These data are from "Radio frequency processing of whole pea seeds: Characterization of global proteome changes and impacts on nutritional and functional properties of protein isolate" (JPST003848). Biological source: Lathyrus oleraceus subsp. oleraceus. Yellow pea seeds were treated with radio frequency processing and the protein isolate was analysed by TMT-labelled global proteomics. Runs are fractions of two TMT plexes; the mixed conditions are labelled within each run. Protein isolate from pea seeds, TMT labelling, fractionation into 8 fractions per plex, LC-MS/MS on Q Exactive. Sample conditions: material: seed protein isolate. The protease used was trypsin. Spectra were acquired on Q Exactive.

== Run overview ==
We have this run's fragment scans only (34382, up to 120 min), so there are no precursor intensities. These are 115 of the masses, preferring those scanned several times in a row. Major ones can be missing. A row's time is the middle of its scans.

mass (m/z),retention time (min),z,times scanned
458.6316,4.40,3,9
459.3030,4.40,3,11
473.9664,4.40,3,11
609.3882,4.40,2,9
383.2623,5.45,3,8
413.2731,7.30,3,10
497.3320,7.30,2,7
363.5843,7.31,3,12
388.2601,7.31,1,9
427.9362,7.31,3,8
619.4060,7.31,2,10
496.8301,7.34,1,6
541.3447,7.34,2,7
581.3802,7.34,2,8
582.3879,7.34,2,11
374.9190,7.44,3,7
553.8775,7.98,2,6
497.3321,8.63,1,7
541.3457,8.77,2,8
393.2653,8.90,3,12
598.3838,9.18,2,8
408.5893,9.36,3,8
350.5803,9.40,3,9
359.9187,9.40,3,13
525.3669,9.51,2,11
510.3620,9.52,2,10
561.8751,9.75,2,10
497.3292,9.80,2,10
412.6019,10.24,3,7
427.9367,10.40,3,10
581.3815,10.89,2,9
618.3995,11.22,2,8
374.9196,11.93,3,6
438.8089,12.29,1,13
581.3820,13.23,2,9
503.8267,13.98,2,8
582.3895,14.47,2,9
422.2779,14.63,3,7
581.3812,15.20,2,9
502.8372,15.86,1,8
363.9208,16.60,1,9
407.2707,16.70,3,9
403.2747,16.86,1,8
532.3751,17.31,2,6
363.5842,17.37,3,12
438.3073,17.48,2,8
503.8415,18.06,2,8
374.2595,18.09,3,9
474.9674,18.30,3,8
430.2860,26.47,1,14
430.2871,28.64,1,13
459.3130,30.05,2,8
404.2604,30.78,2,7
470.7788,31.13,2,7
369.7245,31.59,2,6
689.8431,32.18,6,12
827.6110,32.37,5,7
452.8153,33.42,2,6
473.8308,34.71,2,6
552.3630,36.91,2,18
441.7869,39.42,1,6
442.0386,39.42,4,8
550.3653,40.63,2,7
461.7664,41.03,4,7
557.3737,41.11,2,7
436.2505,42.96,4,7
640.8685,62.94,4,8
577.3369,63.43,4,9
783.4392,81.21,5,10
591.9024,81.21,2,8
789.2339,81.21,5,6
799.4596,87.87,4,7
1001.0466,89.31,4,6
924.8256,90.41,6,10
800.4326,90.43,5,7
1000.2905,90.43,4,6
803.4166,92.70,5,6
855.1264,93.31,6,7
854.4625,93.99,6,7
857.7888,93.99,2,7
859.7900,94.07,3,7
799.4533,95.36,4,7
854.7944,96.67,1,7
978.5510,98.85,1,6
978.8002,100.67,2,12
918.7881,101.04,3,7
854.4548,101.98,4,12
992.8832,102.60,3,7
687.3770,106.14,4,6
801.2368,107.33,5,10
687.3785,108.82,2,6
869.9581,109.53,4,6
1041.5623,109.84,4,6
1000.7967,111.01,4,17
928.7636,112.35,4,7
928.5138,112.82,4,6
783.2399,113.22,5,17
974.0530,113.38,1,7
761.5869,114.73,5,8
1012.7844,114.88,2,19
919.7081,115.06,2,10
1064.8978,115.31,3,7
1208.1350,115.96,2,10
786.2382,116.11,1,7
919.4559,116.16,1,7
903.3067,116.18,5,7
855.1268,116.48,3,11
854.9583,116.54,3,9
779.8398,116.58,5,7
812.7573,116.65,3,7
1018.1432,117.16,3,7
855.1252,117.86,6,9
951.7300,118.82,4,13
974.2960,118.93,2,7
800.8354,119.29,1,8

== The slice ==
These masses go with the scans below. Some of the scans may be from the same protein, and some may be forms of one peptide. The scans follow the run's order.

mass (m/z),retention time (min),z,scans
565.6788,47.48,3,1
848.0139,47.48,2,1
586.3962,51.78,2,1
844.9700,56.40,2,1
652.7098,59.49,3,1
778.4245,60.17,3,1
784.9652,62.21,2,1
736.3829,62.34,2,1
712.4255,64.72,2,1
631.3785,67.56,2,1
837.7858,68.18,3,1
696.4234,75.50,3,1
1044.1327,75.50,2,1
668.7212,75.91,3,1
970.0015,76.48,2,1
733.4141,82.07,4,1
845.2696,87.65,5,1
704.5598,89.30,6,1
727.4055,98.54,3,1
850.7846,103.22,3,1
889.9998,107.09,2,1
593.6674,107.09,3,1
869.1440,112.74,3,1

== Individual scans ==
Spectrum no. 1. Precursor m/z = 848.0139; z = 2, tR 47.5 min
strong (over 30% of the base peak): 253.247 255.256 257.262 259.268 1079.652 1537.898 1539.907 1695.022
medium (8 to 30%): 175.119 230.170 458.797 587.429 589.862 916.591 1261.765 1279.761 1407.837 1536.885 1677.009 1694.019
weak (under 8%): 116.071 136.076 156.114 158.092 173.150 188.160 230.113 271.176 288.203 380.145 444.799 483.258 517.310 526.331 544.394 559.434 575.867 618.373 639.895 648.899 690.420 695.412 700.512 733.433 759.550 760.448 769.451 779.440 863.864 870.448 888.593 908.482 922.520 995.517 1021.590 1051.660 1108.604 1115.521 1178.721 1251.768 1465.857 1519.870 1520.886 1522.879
Fragment matches: immonium Y (136.076) | y1-NH3 (158.092) | y1 (175.119) | cleaved tag (230.170) | y2-NH3 (271.176) | y2 (288.203) | internal SEY (380.145) | y4 (517.310) | a1 (559.434) | b1 (587.429) | b6++ (589.862) | b8-H2O++ (695.412) | b2 (700.512) | a3 (759.550) | y6 (779.440) | a4 (888.593) | y7 (908.482) | b4 (916.591) | y8 (995.517) | a5 (1051.660) | b5 (1079.652) | y9 (1108.604) | b6 (1178.721) | a7 (1251.768) | b7-H2O (1261.765) | b7 (1279.761) | b8 (1407.837) | p (1695.022)
Best hit: [+229.1629]-K[+229.1629]ISEYVTQLR, 99%
Source protein: Ferritin (KIW84_076769, A0A9D4W0Q4)

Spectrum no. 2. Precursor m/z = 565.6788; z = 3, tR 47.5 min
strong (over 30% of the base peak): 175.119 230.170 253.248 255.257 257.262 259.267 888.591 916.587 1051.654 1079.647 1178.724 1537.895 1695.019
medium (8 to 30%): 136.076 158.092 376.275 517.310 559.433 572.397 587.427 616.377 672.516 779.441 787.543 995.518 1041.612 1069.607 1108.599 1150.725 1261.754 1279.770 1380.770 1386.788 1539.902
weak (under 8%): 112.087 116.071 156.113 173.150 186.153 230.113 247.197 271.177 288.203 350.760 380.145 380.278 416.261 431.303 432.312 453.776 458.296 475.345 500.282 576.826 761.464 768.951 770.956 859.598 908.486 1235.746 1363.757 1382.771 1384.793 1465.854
Same neutral mass as scan 1, in a different charge state and at about the same time. Recurring here: scan 1's b7, y1, y2, y4, y6, y7, y8 and y9.
Fragment matches: immonium R-NH3 (112.087) | immonium Y (136.076) | y1-NH3 (158.092) | y1 (175.119) | cleaved tag (230.170) | y2-NH3 (271.177) | y2 (288.203) | b2++ (350.760) | internal SEY (380.145) | y3 (416.261) | y4-NH3 (500.282) | y4 (517.310) | a1 (559.433) | b1 (587.427) | y5 (616.377) | a2 (672.516) | y6 (779.441) | b3 (787.543) | a4 (888.591) | y7 (908.486) | b4 (916.587) | y8 (995.518) | a5 (1051.654) | b5 (1079.647) | y9 (1108.599) | a6 (1150.725) | b6 (1178.724) | b7-H2O (1261.754) | b7 (1279.770) | p (1695.019)
Best hit: [+229.1629]-K[+229.1629]ISEYVTQLR, 99%
Source protein: Ferritin (KIW84_076769, A0A9D4W0Q4)

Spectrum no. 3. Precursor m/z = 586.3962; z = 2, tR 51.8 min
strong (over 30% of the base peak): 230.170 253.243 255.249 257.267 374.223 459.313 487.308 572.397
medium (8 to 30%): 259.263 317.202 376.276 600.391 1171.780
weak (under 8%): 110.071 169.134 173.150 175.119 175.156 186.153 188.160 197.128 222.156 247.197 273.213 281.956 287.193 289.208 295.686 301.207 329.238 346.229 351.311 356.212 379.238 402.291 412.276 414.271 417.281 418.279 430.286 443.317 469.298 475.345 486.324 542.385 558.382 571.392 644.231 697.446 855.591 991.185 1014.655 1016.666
Fragment matches: internal PV-CO (169.134) | internal PV (197.128) | cleaved tag (230.170) | a1 (289.208) | b1 (317.202) | y1 (376.276) | a2 (402.291) | b2-H2O (412.276) | b2 (430.286) | a3 (459.313) | b3-H2O (469.298) | y2 (475.345) | b3 (487.308) | y3 (572.397) | b4 (600.391) | b5 (697.446) | y6 (855.591) | p (1171.780)
Best hit: [+229.1629]-SLGIPVK[+229.1629], 99%
Source protein: Small nuclear ribonucleoprotein Sm D3 (KIW84_071351, A0A9D4VJZ4)

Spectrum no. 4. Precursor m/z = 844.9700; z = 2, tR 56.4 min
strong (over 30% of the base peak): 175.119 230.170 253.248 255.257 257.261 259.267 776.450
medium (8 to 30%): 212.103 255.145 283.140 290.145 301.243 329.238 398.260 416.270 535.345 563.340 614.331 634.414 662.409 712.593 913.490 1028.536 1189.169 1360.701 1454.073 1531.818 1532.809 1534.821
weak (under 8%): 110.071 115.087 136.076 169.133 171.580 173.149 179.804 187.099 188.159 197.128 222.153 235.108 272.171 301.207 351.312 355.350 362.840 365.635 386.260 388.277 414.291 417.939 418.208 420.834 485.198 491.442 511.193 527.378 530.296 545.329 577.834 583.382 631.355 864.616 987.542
Fragment matches: immonium Y (136.076) | y1 (175.119) | cleaved tag (230.170) | y2-NH3 (255.145) | y2 (272.171) | internal PNA (283.140) | a1 (301.243) | b1 (329.238) | a2 (388.277) | b2-H2O (398.260) | b2 (416.270) | y3-NH3 (418.208) | a3 (535.345) | b3-H2O (545.329) | b3 (563.340) | y5-NH3 (614.331) | y5 (631.355) | a4 (634.414) | b4 (662.409) | b5 (776.450) | y8 (913.490) | b7 (987.542) | y12 (1360.701)
Best hit: [+229.1629]-VSFVNPNAPVYPR, 99%
Source protein: Purple acid phosphatase (KIW84_043786, A0A9D5AS75)

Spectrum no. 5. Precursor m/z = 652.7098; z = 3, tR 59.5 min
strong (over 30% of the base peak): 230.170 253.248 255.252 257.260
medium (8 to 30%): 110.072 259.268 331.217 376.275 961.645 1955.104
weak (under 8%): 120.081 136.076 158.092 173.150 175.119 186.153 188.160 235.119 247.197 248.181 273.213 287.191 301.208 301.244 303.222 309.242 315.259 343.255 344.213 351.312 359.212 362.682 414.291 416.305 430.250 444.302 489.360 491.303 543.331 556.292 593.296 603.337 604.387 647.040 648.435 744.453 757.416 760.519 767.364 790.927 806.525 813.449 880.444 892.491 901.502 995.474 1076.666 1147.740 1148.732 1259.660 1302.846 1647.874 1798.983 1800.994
Fragment matches: cleaved tag (230.170) | a1 (303.222) | b1 (331.217) | y1 (376.275) | a2 (416.305) | b2 (444.302) | y2 (491.303) | b3 (593.296) | y3 (604.387) | b5 (767.364) | b10++ (790.927) | y10++ (813.449) | b6 (880.444) | y4 (961.645) | b7 (995.474) | y5 (1076.666)
Best hit: [+229.1629]-TIC[+45.9877]SSIDK[+229.1629]LDK[+229.1629], 90%
Source protein: phenylalanine ammonia-lyase (KIW84_062289, A0A9D4W4V8)

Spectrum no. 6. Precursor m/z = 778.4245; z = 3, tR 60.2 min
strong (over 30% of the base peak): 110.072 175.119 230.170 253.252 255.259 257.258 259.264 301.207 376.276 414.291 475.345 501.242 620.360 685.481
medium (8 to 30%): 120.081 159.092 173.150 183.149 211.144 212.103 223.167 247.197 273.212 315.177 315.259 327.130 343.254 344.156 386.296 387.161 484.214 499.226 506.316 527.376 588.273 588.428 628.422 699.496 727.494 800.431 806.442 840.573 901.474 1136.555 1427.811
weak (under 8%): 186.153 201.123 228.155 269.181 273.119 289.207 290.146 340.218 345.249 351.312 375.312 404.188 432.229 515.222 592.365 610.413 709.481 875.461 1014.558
Fragment matches: immonium H (110.072) | immonium F (120.081) | immonium W (159.092) | cleaved tag (230.170) | a1 (315.259) | b1 (343.254) | y1 (376.276) | y2 (475.345) | b2 (506.316) | y3 (588.428) | a3 (592.365) | b3 (620.360) | y4 (685.481) | b4 (806.442) | b5-H2O (875.461) | b7 (1136.555)
Best hit: [+229.1629]-LYNWSQDFNNHPIVK[+229.1629], 99%
Source protein: glutathione transferase (KIW84_034320, A0A9D5B4E1)

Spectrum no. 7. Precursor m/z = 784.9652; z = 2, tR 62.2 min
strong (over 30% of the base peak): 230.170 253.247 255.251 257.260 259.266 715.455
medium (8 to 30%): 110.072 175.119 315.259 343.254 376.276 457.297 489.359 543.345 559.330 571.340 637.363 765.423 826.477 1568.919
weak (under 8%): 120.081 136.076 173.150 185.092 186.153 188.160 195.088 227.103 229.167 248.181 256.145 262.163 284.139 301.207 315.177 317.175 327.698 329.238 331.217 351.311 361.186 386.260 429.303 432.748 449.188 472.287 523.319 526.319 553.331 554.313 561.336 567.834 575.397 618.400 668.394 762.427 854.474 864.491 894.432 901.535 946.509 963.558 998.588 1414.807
Fragment matches: cleaved tag (230.170) | a1 (315.259) | b1 (343.254) | y1 (376.276) | a2 (429.303) | b2 (457.297) | y2 (489.359) | a3 (543.345) | b3-H2O (553.331) | b3-NH3 (554.313) | b3 (571.340) | y3 (618.400) | b4 (668.394) | y4 (715.455) | a5 (826.477) | b5 (854.474) | y5 (901.535) | y6 (998.588) | p (1568.919)
Best hit: [+229.1629]-LNNPWPELK[+229.1629], 99%
Source protein: NEDD8-activating enzyme E1 regulatory subunit (KIW84_075411, A0A9D4VTM4)

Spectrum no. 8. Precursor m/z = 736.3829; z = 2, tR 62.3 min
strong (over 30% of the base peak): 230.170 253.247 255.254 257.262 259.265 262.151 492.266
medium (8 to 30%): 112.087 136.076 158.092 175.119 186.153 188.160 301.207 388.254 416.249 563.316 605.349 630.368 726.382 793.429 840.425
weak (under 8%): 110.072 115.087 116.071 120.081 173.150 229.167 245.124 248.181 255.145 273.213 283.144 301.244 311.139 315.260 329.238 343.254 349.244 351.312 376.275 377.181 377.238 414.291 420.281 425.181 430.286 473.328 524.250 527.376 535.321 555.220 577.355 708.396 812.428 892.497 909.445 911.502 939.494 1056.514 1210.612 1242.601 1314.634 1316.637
Fragment matches: immonium R-NH3 (112.087) | immonium F (120.081) | immonium Y (136.076) | y1-NH3 (158.092) | y1 (175.119) | cleaved tag (230.170) | y2-NH3 (245.124) | y2 (262.151) | y3 (377.181) | a1 (388.254) | b1 (416.249) | internal FYN (425.181) | internal FYNV (524.250) | a2 (535.321) | b2 (563.316) | b3 (726.382) | a4 (812.428) | b4 (840.425) | y8 (909.445) | a5 (911.502) | b5 (939.494) | y9 (1056.514) | b8 (1210.612)
Best hit: [+229.1629]-WFYNVVGDSR, 99%
Source protein: acetate--CoA ligase (KIW84_033054, A0A9D4Y095)

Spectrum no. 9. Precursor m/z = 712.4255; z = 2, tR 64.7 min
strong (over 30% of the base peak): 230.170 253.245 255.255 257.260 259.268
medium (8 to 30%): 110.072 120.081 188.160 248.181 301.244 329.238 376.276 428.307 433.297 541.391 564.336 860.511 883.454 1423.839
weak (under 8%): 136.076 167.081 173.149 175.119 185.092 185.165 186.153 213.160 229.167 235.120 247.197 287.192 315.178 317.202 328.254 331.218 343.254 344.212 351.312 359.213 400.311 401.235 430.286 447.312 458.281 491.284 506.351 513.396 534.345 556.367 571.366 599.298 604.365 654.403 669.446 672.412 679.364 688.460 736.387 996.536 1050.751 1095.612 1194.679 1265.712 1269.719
Fragment matches: immonium F (120.081) | cleaved tag (230.170) | a1 (301.244) | b1 (329.238) | y1 (376.276) | a2 (400.311) | b2 (428.307) | y2 (433.297) | a3 (513.396) | b3 (541.391) | y3 (564.336) | y4 (679.364) | b4 (688.460) | y5 (736.387) | b6 (860.511) | y6 (883.454) | y7 (996.536) | y8 (1095.612) | p (1423.839)
Best hit: [+229.1629]-VVIFGDMGK[+229.1629], 99%
Source protein: Purple acid phosphatase (KIW84_043786, A0A9D5AS75)

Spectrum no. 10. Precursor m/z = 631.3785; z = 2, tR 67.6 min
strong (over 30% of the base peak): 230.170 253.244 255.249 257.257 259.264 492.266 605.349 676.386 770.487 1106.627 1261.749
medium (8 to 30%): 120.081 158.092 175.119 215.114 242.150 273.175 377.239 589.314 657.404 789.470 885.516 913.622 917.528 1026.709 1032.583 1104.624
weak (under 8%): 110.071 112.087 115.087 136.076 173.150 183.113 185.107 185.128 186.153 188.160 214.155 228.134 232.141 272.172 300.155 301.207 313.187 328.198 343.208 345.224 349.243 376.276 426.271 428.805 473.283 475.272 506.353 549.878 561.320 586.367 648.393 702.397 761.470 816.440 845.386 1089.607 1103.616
Fragment matches: immonium R-NH3 (112.087) | immonium F (120.081) | y1-NH3 (158.092) | y1 (175.119) | y2-NH3 (215.114) | cleaved tag (230.170) | y2 (232.141) | internal DLA (300.155) | internal AIQ (313.187) | y3-NH3 (328.198) | y3 (345.224) | a1 (349.243) | b1 (377.239) | internal LAIQ (426.271) | y4 (473.283) | b2 (492.266) | y5 (586.367) | b3 (605.349) | a4 (648.393) | y6 (657.404) | b4 (676.386) | a5 (761.470) | y7 (770.487) | b5 (789.470) | y8 (885.516) | b6 (917.528) | p (1261.749)
Best hit: [+229.1629]-FDLAIQLGR, 99%
Source protein: Coatomer subunit beta' (KIW84_058236, A0A9D4X3B1)

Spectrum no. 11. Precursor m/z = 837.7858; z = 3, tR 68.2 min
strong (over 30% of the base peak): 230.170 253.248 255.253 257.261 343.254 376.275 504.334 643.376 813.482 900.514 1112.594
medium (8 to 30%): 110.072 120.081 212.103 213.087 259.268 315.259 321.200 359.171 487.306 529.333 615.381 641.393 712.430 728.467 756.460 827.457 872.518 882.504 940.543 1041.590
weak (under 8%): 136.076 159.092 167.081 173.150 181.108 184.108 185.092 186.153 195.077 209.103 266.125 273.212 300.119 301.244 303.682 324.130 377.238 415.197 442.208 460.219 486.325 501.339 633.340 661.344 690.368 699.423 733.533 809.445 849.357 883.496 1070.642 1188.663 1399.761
Fragment matches: immonium H (110.072) | immonium F (120.081) | immonium W (159.092) | internal SP-H2O (167.081) | internal AH-CO (181.108) | internal PN-CO (184.108) | internal SP (185.092) | internal AH (209.103) | internal PN (212.103) | internal PD (213.087) | cleaved tag (230.170) | internal HQ (266.125) | internal SPD (300.119) | a1 (315.259) | y3++ (321.200) | internal DAH (324.130) | b1 (343.254) | internal PNF (359.171) | y1 (376.275) | internal PNFT (460.219) | y2-H2O (486.325) | y2-NH3 (487.306) | a2 (501.339) | y2 (504.334) | b2 (529.333) | a3 (615.381) | y3 (641.393) | b3 (643.376) | y4 (712.430) | a4 (728.467) | b4 (756.460) | y5-H2O (809.445) | b5 (813.482) | y5 (827.457) | a6 (872.518) | b6-H2O (882.504) | b6-NH3 (883.496) | b6 (900.514) | y6 (940.543) | y7 (1041.590) | b8 (1112.594) | y8 (1188.663) | y10 (1399.761)
Best hit: [+229.1629]-IWNLGSPDPNFTLDAHQK[+229.1629], 99%
Source protein: Coatomer subunit beta' (KIW84_058236, A0A9D4X3B1)

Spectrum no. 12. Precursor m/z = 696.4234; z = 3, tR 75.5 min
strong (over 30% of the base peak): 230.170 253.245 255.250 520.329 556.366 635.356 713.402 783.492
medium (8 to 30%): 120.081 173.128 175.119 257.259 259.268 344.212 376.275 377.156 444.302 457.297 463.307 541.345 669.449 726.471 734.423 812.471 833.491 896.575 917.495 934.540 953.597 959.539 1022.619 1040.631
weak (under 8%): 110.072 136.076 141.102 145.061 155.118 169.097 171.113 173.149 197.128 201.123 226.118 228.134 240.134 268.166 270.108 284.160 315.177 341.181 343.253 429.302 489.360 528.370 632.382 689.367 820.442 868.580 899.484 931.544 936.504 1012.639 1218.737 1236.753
Fragment matches: internal GS (145.061) | internal LG (171.113) | internal SI-CO (173.128) | internal SI (201.123) | internal LGG (228.134) | cleaved tag (230.170) | b1 (344.212) | y1 (376.275) | a2 (429.302) | b2 (457.297) | y2 (463.307) | y3 (520.329) | a3 (528.370) | b3 (556.366) | y4 (635.356) | b4 (669.449) | b5 (726.471) | y5 (734.423) | b6 (783.492) | y6 (833.491) | a7 (868.580) | b7 (896.575) | y7 (934.540) | b8 (953.597) | a9 (1012.639) | b9-H2O (1022.619) | b9 (1040.631) | b11-H2O (1236.753)
Best hit: [+229.1629]-NLVLGGIGSITVVDGSK[+229.1629], 99%
Source protein: NEDD8-activating enzyme E1 regulatory subunit (KIW84_075411, A0A9D4VTM4)

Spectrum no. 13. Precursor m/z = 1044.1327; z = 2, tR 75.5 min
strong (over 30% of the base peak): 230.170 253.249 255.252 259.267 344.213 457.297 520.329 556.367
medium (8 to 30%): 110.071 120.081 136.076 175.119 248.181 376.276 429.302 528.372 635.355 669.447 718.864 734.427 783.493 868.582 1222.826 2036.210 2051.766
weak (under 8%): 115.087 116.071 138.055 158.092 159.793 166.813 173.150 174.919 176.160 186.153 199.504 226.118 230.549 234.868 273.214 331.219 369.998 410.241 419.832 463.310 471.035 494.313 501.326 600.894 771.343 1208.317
Same neutral mass as scan 12, at another charge and at about the same time. The peaks in common include scan 12's b3, b4, b6, y1, y2, y3, y4 and y5.
Fragment matches: cleaved tag (230.170) | b1 (344.213) | y1 (376.276) | a2 (429.302) | b2 (457.297) | y2 (463.310) | y3 (520.329) | a3 (528.372) | b3 (556.367) | y4 (635.355) | b4 (669.447) | y5 (734.427) | b6 (783.493)
Best hit: [+229.1629]-NLVLGGIGSITVVDGSK[+229.1629], 99%
Source protein: NEDD8-activating enzyme E1 regulatory subunit (KIW84_075411, A0A9D4VTM4)

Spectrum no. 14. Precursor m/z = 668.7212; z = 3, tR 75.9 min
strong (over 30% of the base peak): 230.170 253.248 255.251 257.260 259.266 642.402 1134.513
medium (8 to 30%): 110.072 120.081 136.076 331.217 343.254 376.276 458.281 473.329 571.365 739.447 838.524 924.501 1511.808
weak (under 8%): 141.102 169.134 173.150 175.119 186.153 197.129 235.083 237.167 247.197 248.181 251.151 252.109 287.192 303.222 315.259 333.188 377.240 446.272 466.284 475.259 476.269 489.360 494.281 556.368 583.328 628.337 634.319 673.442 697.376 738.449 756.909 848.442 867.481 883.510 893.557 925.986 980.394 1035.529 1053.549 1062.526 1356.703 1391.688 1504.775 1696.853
Fragment matches: immonium H (110.072) | y1 (175.119) | cleaved tag (230.170) | a1 (315.259) | y3 (333.188) | b1 (343.254) | y4 (446.272) | b2 (458.281) | b3 (571.365) | y5 (583.328) | b4 (642.402) | y6 (697.376) | b6 (838.524) | y8 (867.481) | y9 (924.501) | y10-H2O (1035.529) | y10 (1053.549)
Best hit: [+229.1629]-IDIAPVIEGAVNHIASR, 99%
Source protein: Actin-related protein 7 (KIW84_055812, A0A9D4WZK1)

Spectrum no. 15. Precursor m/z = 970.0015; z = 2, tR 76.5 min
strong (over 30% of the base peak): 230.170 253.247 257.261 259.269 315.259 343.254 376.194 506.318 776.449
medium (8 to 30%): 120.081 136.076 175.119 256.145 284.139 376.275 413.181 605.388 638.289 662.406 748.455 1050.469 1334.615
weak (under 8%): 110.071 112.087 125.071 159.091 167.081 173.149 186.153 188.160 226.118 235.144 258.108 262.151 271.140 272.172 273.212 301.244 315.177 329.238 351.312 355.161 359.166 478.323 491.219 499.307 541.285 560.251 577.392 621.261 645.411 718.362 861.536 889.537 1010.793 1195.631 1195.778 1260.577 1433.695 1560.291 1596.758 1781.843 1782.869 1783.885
Fragment matches: immonium R-NH3 (112.087) | immonium F (120.081) | immonium Y (136.076) | immonium W (159.091) | y1 (175.119) | cleaved tag (230.170) | internal PW-CO (256.145) | y2 (262.151) | internal VGN (271.140) | internal PW (284.139) | a1 (315.259) | b1 (343.254) | y3-NH3 (359.166) | y3 (376.194) | internal PWE (413.181) | a2 (478.323) | y4 (491.219) | b2 (506.318) | internal PWEF (560.251) | a3 (577.392) | b3 (605.388) | y5-NH3 (621.261) | y5 (638.289) | b4 (662.406) | a5 (748.455) | b5 (776.449) | a6 (861.536) | b6 (889.537) | y8 (1050.469) | y10-NH3 (1260.577) | y11 (1334.615) | y12 (1433.695) | y13 (1596.758)
Best hit: [+229.1629]-IYVGNLPWEFDNSR, 99%
Source protein: RNA-binding protein cp31b (KIW84_041942, A0A9D4XD05)

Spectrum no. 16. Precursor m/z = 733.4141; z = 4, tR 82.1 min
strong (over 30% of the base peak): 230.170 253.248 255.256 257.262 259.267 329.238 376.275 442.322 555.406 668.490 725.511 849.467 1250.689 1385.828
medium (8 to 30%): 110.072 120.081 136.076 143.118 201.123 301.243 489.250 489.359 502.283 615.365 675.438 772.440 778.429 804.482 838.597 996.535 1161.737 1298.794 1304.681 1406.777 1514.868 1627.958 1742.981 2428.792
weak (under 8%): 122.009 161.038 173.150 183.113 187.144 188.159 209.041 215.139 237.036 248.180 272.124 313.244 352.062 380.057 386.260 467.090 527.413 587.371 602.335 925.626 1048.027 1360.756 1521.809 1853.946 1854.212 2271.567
Fragment matches: immonium F (120.081) | immonium Y (136.076) | cleaved tag (230.170) | y1 (376.275) | b3 (502.283) | a4 (587.371) | b4 (615.365) | b5 (778.429) | b6 (849.467) | b7 (996.535) | y8 (1250.689) | y10 (1406.777) | y11 (1521.809)
Best hit: [+229.1629]-GQSIYAFVTLVDGVPYSEELRK[+229.1629] as its M+1 isotope, 90%
Source protein: acetate--CoA ligase (KIW84_033054, A0A9D4Y095)

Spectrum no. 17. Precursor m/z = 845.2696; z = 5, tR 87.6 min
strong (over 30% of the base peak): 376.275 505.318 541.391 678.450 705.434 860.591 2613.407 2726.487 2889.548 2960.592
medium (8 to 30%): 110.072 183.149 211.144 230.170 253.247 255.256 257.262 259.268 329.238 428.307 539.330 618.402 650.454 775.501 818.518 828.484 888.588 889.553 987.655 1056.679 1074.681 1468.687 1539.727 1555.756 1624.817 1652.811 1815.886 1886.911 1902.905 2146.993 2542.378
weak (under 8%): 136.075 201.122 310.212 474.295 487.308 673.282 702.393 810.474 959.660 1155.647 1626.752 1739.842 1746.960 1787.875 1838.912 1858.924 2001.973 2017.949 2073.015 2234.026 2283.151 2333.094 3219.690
Fragment matches: immonium H (110.072) | immonium Y (136.075) | internal PI-CO (183.149) | internal LS (201.122) | internal PI (211.144) | cleaved tag (230.170) | internal PIV (310.212) | b1 (329.238) | y1 (376.275) | b2 (428.307) | y2-H2O (487.308) | y2 (505.318) | b3 (541.391) | y3 (618.402) | a4 (650.454) | internal PPSEFD (673.282) | b4 (678.450) | y4 (705.434) | b5 (775.501) | y5 (818.518) | a6 (860.591) | b6 (888.588) | y6 (889.553) | a7 (959.660) | b7 (987.655) | b8-H2O (1056.679) | b8 (1074.681) | b14 (1746.960) | b19 (2542.378) | b20 (2613.407) | b21 (2726.487) | b22 (2889.548) | b23 (2960.592)
Best hit: [+229.1629]-VVLHPIVSPPSEFDHEK[+229.1629]GDALYAMELALSLEK[+229.1629], 99%
Source protein: Ferritin (KIW84_076769, A0A9D4W0Q4)

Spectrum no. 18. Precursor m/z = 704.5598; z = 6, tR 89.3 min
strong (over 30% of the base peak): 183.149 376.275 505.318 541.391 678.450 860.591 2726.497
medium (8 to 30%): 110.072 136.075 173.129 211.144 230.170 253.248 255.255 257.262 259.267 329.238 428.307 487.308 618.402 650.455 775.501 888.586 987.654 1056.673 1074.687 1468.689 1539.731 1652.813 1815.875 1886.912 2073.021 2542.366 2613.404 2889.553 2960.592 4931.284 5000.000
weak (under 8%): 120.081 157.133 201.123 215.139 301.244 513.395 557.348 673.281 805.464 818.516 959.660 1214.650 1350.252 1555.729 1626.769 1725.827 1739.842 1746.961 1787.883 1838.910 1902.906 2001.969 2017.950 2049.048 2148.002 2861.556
Same neutral mass as scan 17, at another charge, but 2 min later. Shared peaks include that scan's b20, b21, b22, b23, y1, y2, y3 and y5.
Fragment matches: immonium H (110.072) | immonium F (120.081) | immonium Y (136.075) | internal LS-CO (173.129) | internal PI-CO (183.149) | internal LS (201.123) | internal PI (211.144) | cleaved tag (230.170) | a1 (301.244) | b1 (329.238) | y1 (376.275) | b2 (428.307) | y2-H2O (487.308) | y2 (505.318) | a3 (513.395) | b3 (541.391) | y3 (618.402) | a4 (650.455) | internal PPSEFD (673.281) | b4 (678.450) | b5 (775.501) | y12++ (805.464) | y5 (818.516) | a6 (860.591) | b6 (888.586) | a7 (959.660) | b7 (987.654) | b8-H2O (1056.673) | b8 (1074.687) | b14 (1746.961) | b19 (2542.366) | b20 (2613.404) | b21 (2726.497) | a22 (2861.556) | b22 (2889.553) | b23 (2960.592)
Best hit: [+229.1629]-VVLHPIVSPPSEFDHEK[+229.1629]GDALYAMELALSLEK[+229.1629], 99%
Source protein: Ferritin (KIW84_076769, A0A9D4W0Q4)

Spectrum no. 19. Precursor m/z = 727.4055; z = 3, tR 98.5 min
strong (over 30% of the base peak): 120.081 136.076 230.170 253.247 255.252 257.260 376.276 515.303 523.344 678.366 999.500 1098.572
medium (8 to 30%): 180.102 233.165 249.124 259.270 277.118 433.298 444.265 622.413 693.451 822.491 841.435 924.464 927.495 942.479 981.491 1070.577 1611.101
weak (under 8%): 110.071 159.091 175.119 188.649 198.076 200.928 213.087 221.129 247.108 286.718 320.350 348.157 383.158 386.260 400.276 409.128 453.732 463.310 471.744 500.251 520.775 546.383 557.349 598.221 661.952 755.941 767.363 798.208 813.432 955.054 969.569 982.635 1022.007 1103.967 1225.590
Fragment matches: immonium F (120.081) | immonium Y (136.076) | cleaved tag (230.170) | internal FE-CO (249.124) | internal FE (277.118) | internal FEA (348.157) | y1 (376.276) | b2 (400.276) | b3 (515.303) | y2 (523.344) | y3 (622.413) | b4 (678.366) | y4 (693.451) | a5 (813.432) | y5 (822.491) | b5 (841.435) | b6-H2O (924.464) | b6 (942.479) | y6 (969.569) | b7-H2O (981.491) | b7 (999.500) | a8 (1070.577) | b8 (1098.572)
Best hit: [+229.1629]-GLDYYTGVIFEAVFK[+229.1629], 99%
Source protein: phenylalanine ammonia-lyase (KIW84_062289, A0A9D4W4V8)

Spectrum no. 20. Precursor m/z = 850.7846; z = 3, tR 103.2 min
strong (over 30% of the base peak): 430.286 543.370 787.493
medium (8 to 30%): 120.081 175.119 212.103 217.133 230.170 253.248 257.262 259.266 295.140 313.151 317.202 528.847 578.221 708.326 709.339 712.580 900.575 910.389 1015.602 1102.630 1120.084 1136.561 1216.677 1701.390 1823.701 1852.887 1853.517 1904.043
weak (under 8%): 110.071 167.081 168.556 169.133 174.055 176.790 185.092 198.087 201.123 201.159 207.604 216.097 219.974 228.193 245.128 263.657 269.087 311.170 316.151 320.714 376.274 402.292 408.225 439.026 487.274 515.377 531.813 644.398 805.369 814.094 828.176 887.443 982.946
Fragment matches: -
Best hit: no confident match

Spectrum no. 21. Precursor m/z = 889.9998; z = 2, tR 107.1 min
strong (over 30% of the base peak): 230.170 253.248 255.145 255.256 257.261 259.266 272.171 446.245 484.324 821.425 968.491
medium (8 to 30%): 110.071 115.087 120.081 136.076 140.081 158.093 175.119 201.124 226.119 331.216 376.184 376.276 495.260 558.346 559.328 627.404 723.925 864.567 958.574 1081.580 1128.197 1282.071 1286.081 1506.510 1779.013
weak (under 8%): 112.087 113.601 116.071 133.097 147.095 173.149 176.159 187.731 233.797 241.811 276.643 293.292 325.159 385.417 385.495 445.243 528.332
Fragment matches: immonium R-NH3 (112.087) | immonium F (120.081) | y1-NH3 (158.093) | y1 (175.119) | cleaved tag (230.170) | y2-NH3 (255.145) | y2 (272.171) | b1 (331.216) | internal DIF (376.184) | b2 (446.245) | y4 (484.324) | b3 (559.328) | b5 (821.425) | y8 (958.574) | b6 (968.491) | b7 (1081.580)
Best hit: [+229.1629]-TDIFDFLVDIVPR, 99%
Source protein: Nuclear transcription factor Y subunit C-3 (KIW84_064034, A0A9D4WAJ6)

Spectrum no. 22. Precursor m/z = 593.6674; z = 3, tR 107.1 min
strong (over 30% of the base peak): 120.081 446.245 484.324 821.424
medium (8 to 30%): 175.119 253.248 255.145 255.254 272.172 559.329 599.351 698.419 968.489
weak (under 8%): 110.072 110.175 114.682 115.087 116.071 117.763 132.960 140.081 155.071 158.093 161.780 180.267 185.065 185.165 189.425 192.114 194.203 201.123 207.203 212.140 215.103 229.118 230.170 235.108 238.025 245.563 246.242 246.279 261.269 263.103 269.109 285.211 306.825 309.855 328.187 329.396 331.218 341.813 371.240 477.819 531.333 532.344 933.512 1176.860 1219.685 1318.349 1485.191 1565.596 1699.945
Same neutral mass as scan 21, at another charge and at about the same time. Shared peaks include that scan's b1, b2, b3, b5, b6, y1, y2 and y4.
Fragment matches: immonium F (120.081) | y1-NH3 (158.093) | y1 (175.119) | internal DI-CO (201.123) | internal VD (215.103) | internal DI (229.118) | cleaved tag (230.170) | internal FD-CO (235.108) | y2-NH3 (255.145) | internal FD (263.103) | y2 (272.172) | internal LVD (328.187) | b1 (331.218) | y3 (371.240) | b2 (446.245) | y4 (484.324) | a3 (531.333) | b3 (559.329) | y5 (599.351) | y6 (698.419) | b5 (821.424) | b6 (968.489)
Best hit: [+229.1629]-TDIFDFLVDIVPR, 99%
Source protein: Nuclear transcription factor Y subunit C-3 (KIW84_064034, A0A9D4WAJ6)

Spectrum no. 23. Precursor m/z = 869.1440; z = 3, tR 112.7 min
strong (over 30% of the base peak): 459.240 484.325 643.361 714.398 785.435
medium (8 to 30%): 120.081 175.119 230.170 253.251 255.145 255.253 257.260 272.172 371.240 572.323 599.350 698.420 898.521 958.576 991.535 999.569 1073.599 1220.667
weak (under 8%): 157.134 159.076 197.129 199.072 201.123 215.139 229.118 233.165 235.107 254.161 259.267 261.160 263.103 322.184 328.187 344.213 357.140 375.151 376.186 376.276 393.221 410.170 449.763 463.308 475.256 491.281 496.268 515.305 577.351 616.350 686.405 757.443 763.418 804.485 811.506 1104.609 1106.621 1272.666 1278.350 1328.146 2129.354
Against scan 21, this peptide measures about 826.43 Da heavier. Shared peaks include scan 21's y1, y2, y4 and y8. Shifted by that mass: scan 21's b2 to 1272.666 (b11 here).
Fragment matches: immonium F (120.081) | internal TG (159.076) | y1 (175.119) | internal VP (197.129) | internal DI-CO (201.123) | internal IT (215.139) | internal DI (229.118) | cleaved tag (230.170) | internal IF-CO (233.165) | internal FD-CO (235.107) | y2-H2O (254.161) | y2-NH3 (255.145) | internal IF (261.160) | internal FD (263.103) | y2 (272.172) | internal LVD (328.187) | b1 (344.213) | y3 (371.240) | internal TGTD (375.151) | internal DIF (376.186) | internal FDF (410.170) | b2 (459.240) | internal DFLV (475.256) | y4 (484.325) | b3 (572.323) | y5 (599.350) | b4 (643.361) | a5 (686.405) | y6 (698.420) | b5 (714.398) | a6 (757.443) | b6 (785.435) | y7 (811.506) | b7 (898.521) | y8 (958.576) | b8 (999.569) | y9 (1073.599) | y10 (1220.667) | b11 (1272.666)
Best hit: [+229.1629]-NDIAAAITGTDIFDFLVDIVPR, 99%
Source protein: Nuclear transcription factor Y subunit C-3 (KIW84_064034, A0A9D4WAJ6)

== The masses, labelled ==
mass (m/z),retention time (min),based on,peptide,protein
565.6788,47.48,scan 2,[+229.1629]-K[+229.1629]ISEYVTQLR,Ferritin (A0A9D4W0Q4)
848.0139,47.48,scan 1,[+229.1629]-K[+229.1629]ISEYVTQLR,Ferritin (A0A9D4W0Q4)
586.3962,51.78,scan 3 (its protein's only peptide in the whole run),[+229.1629]-SLGIPVK[+229.1629],Small nuclear ribonucleoprotein Sm D3 (A0A9D4VJZ4) (rests on one peptide)
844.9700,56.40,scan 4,[+229.1629]-VSFVNPNAPVYPR,Purple acid phosphatase (A0A9D5AS75)
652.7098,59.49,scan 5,[+229.1629]-TIC[+45.9877]SSIDK[+229.1629]LDK[+229.1629],phenylalanine ammonia-lyase (A0A9D4W4V8)
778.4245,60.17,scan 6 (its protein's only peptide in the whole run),[+229.1629]-LYNWSQDFNNHPIVK[+229.1629],glutathione transferase (A0A9D5B4E1) (rests on one peptide)
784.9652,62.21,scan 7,[+229.1629]-LNNPWPELK[+229.1629],NEDD8-activating enzyme E1 regulatory subunit (A0A9D4VTM4)
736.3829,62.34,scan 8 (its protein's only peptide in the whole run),[+229.1629]-WFYNVVGDSR,acetate--CoA ligase (A0A9D4Y095) (rests on one peptide)
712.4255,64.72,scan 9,[+229.1629]-VVIFGDMGK[+229.1629],Purple acid phosphatase (A0A9D5AS75)
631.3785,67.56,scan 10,[+229.1629]-FDLAIQLGR,Coatomer subunit beta' (A0A9D4X3B1)
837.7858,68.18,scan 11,[+229.1629]-IWNLGSPDPNFTLDAHQK[+229.1629],Coatomer subunit beta' (A0A9D4X3B1)
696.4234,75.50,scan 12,[+229.1629]-NLVLGGIGSITVVDGSK[+229.1629],NEDD8-activating enzyme E1 regulatory subunit (A0A9D4VTM4)
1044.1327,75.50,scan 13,[+229.1629]-NLVLGGIGSITVVDGSK[+229.1629],NEDD8-activating enzyme E1 regulatory subunit (A0A9D4VTM4)
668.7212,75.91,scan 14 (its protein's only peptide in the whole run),[+229.1629]-IDIAPVIEGAVNHIASR,Actin-related protein 7 (A0A9D4WZK1) (rests on one peptide)
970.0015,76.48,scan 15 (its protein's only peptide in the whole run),[+229.1629]-IYVGNLPWEFDNSR,RNA-binding protein cp31b (A0A9D4XD05) (rests on one peptide)
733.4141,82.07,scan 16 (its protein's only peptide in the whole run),[+229.1629]-GQSIYAFVTLVDGVPYSEELRK[+229.1629] as its M+1 isotope,acetate--CoA ligase (A0A9D4Y095) (rests on one peptide)
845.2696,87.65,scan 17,[+229.1629]-VVLHPIVSPPSEFDHEK[+229.1629]GDALYAMELALSLEK[+229.1629],Ferritin (A0A9D4W0Q4)
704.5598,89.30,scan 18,[+229.1629]-VVLHPIVSPPSEFDHEK[+229.1629]GDALYAMELALSLEK[+229.1629],Ferritin (A0A9D4W0Q4)
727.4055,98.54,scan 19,[+229.1629]-GLDYYTGVIFEAVFK[+229.1629],phenylalanine ammonia-lyase (A0A9D4W4V8)
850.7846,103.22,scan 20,unlabelled,-
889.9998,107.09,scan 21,[+229.1629]-TDIFDFLVDIVPR,Nuclear transcription factor Y subunit C-3 (A0A9D4WAJ6)
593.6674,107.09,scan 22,[+229.1629]-TDIFDFLVDIVPR,Nuclear transcription factor Y subunit C-3 (A0A9D4WAJ6)
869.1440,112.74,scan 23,[+229.1629]-NDIAAAITGTDIFDFLVDIVPR,Nuclear transcription factor Y subunit C-3 (A0A9D4WAJ6)

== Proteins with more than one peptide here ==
- Scans 1, 2, 17 and 18: 2 peptides of Ferritin (KIW84_076769, A0A9D4W0Q4). These scans cover residues 153-184 and 223-232 of its 250 residues.
- Scans 4 and 9: 2 peptides of Purple acid phosphatase (KIW84_043786, A0A9D5AS75). These scans cover residues 164-176 and 292-300 of its 615 residues.
- Scans 5 and 19: 2 peptides of phenylalanine ammonia-lyase (KIW84_062289, A0A9D4W4V8). These scans cover residues 603-613 and 699-713 of its 739 residues.
- Scans 7, 12 and 13: 2 peptides of NEDD8-activating enzyme E1 regulatory subunit (KIW84_075411, A0A9D4VTM4). These scans cover residues 43-59 and 180-188 of its 523 residues.
- Scans 8 and 16: 2 peptides of acetate--CoA ligase (KIW84_033054, A0A9D4Y095). These scans cover residues 503-512 and 662-683 of its 753 residues.
- Scans 10 and 11: 2 peptides of Coatomer subunit beta' (KIW84_058236, A0A9D4X3B1). These scans cover residues 250-267 and 727-735 of its 1001 residues.
- Scans 21, 22 and 23: 2 peptides of Nuclear transcription factor Y subunit C-3 (KIW84_064034, A0A9D4WAJ6). These scans cover residues 218-239 of its 316 residues.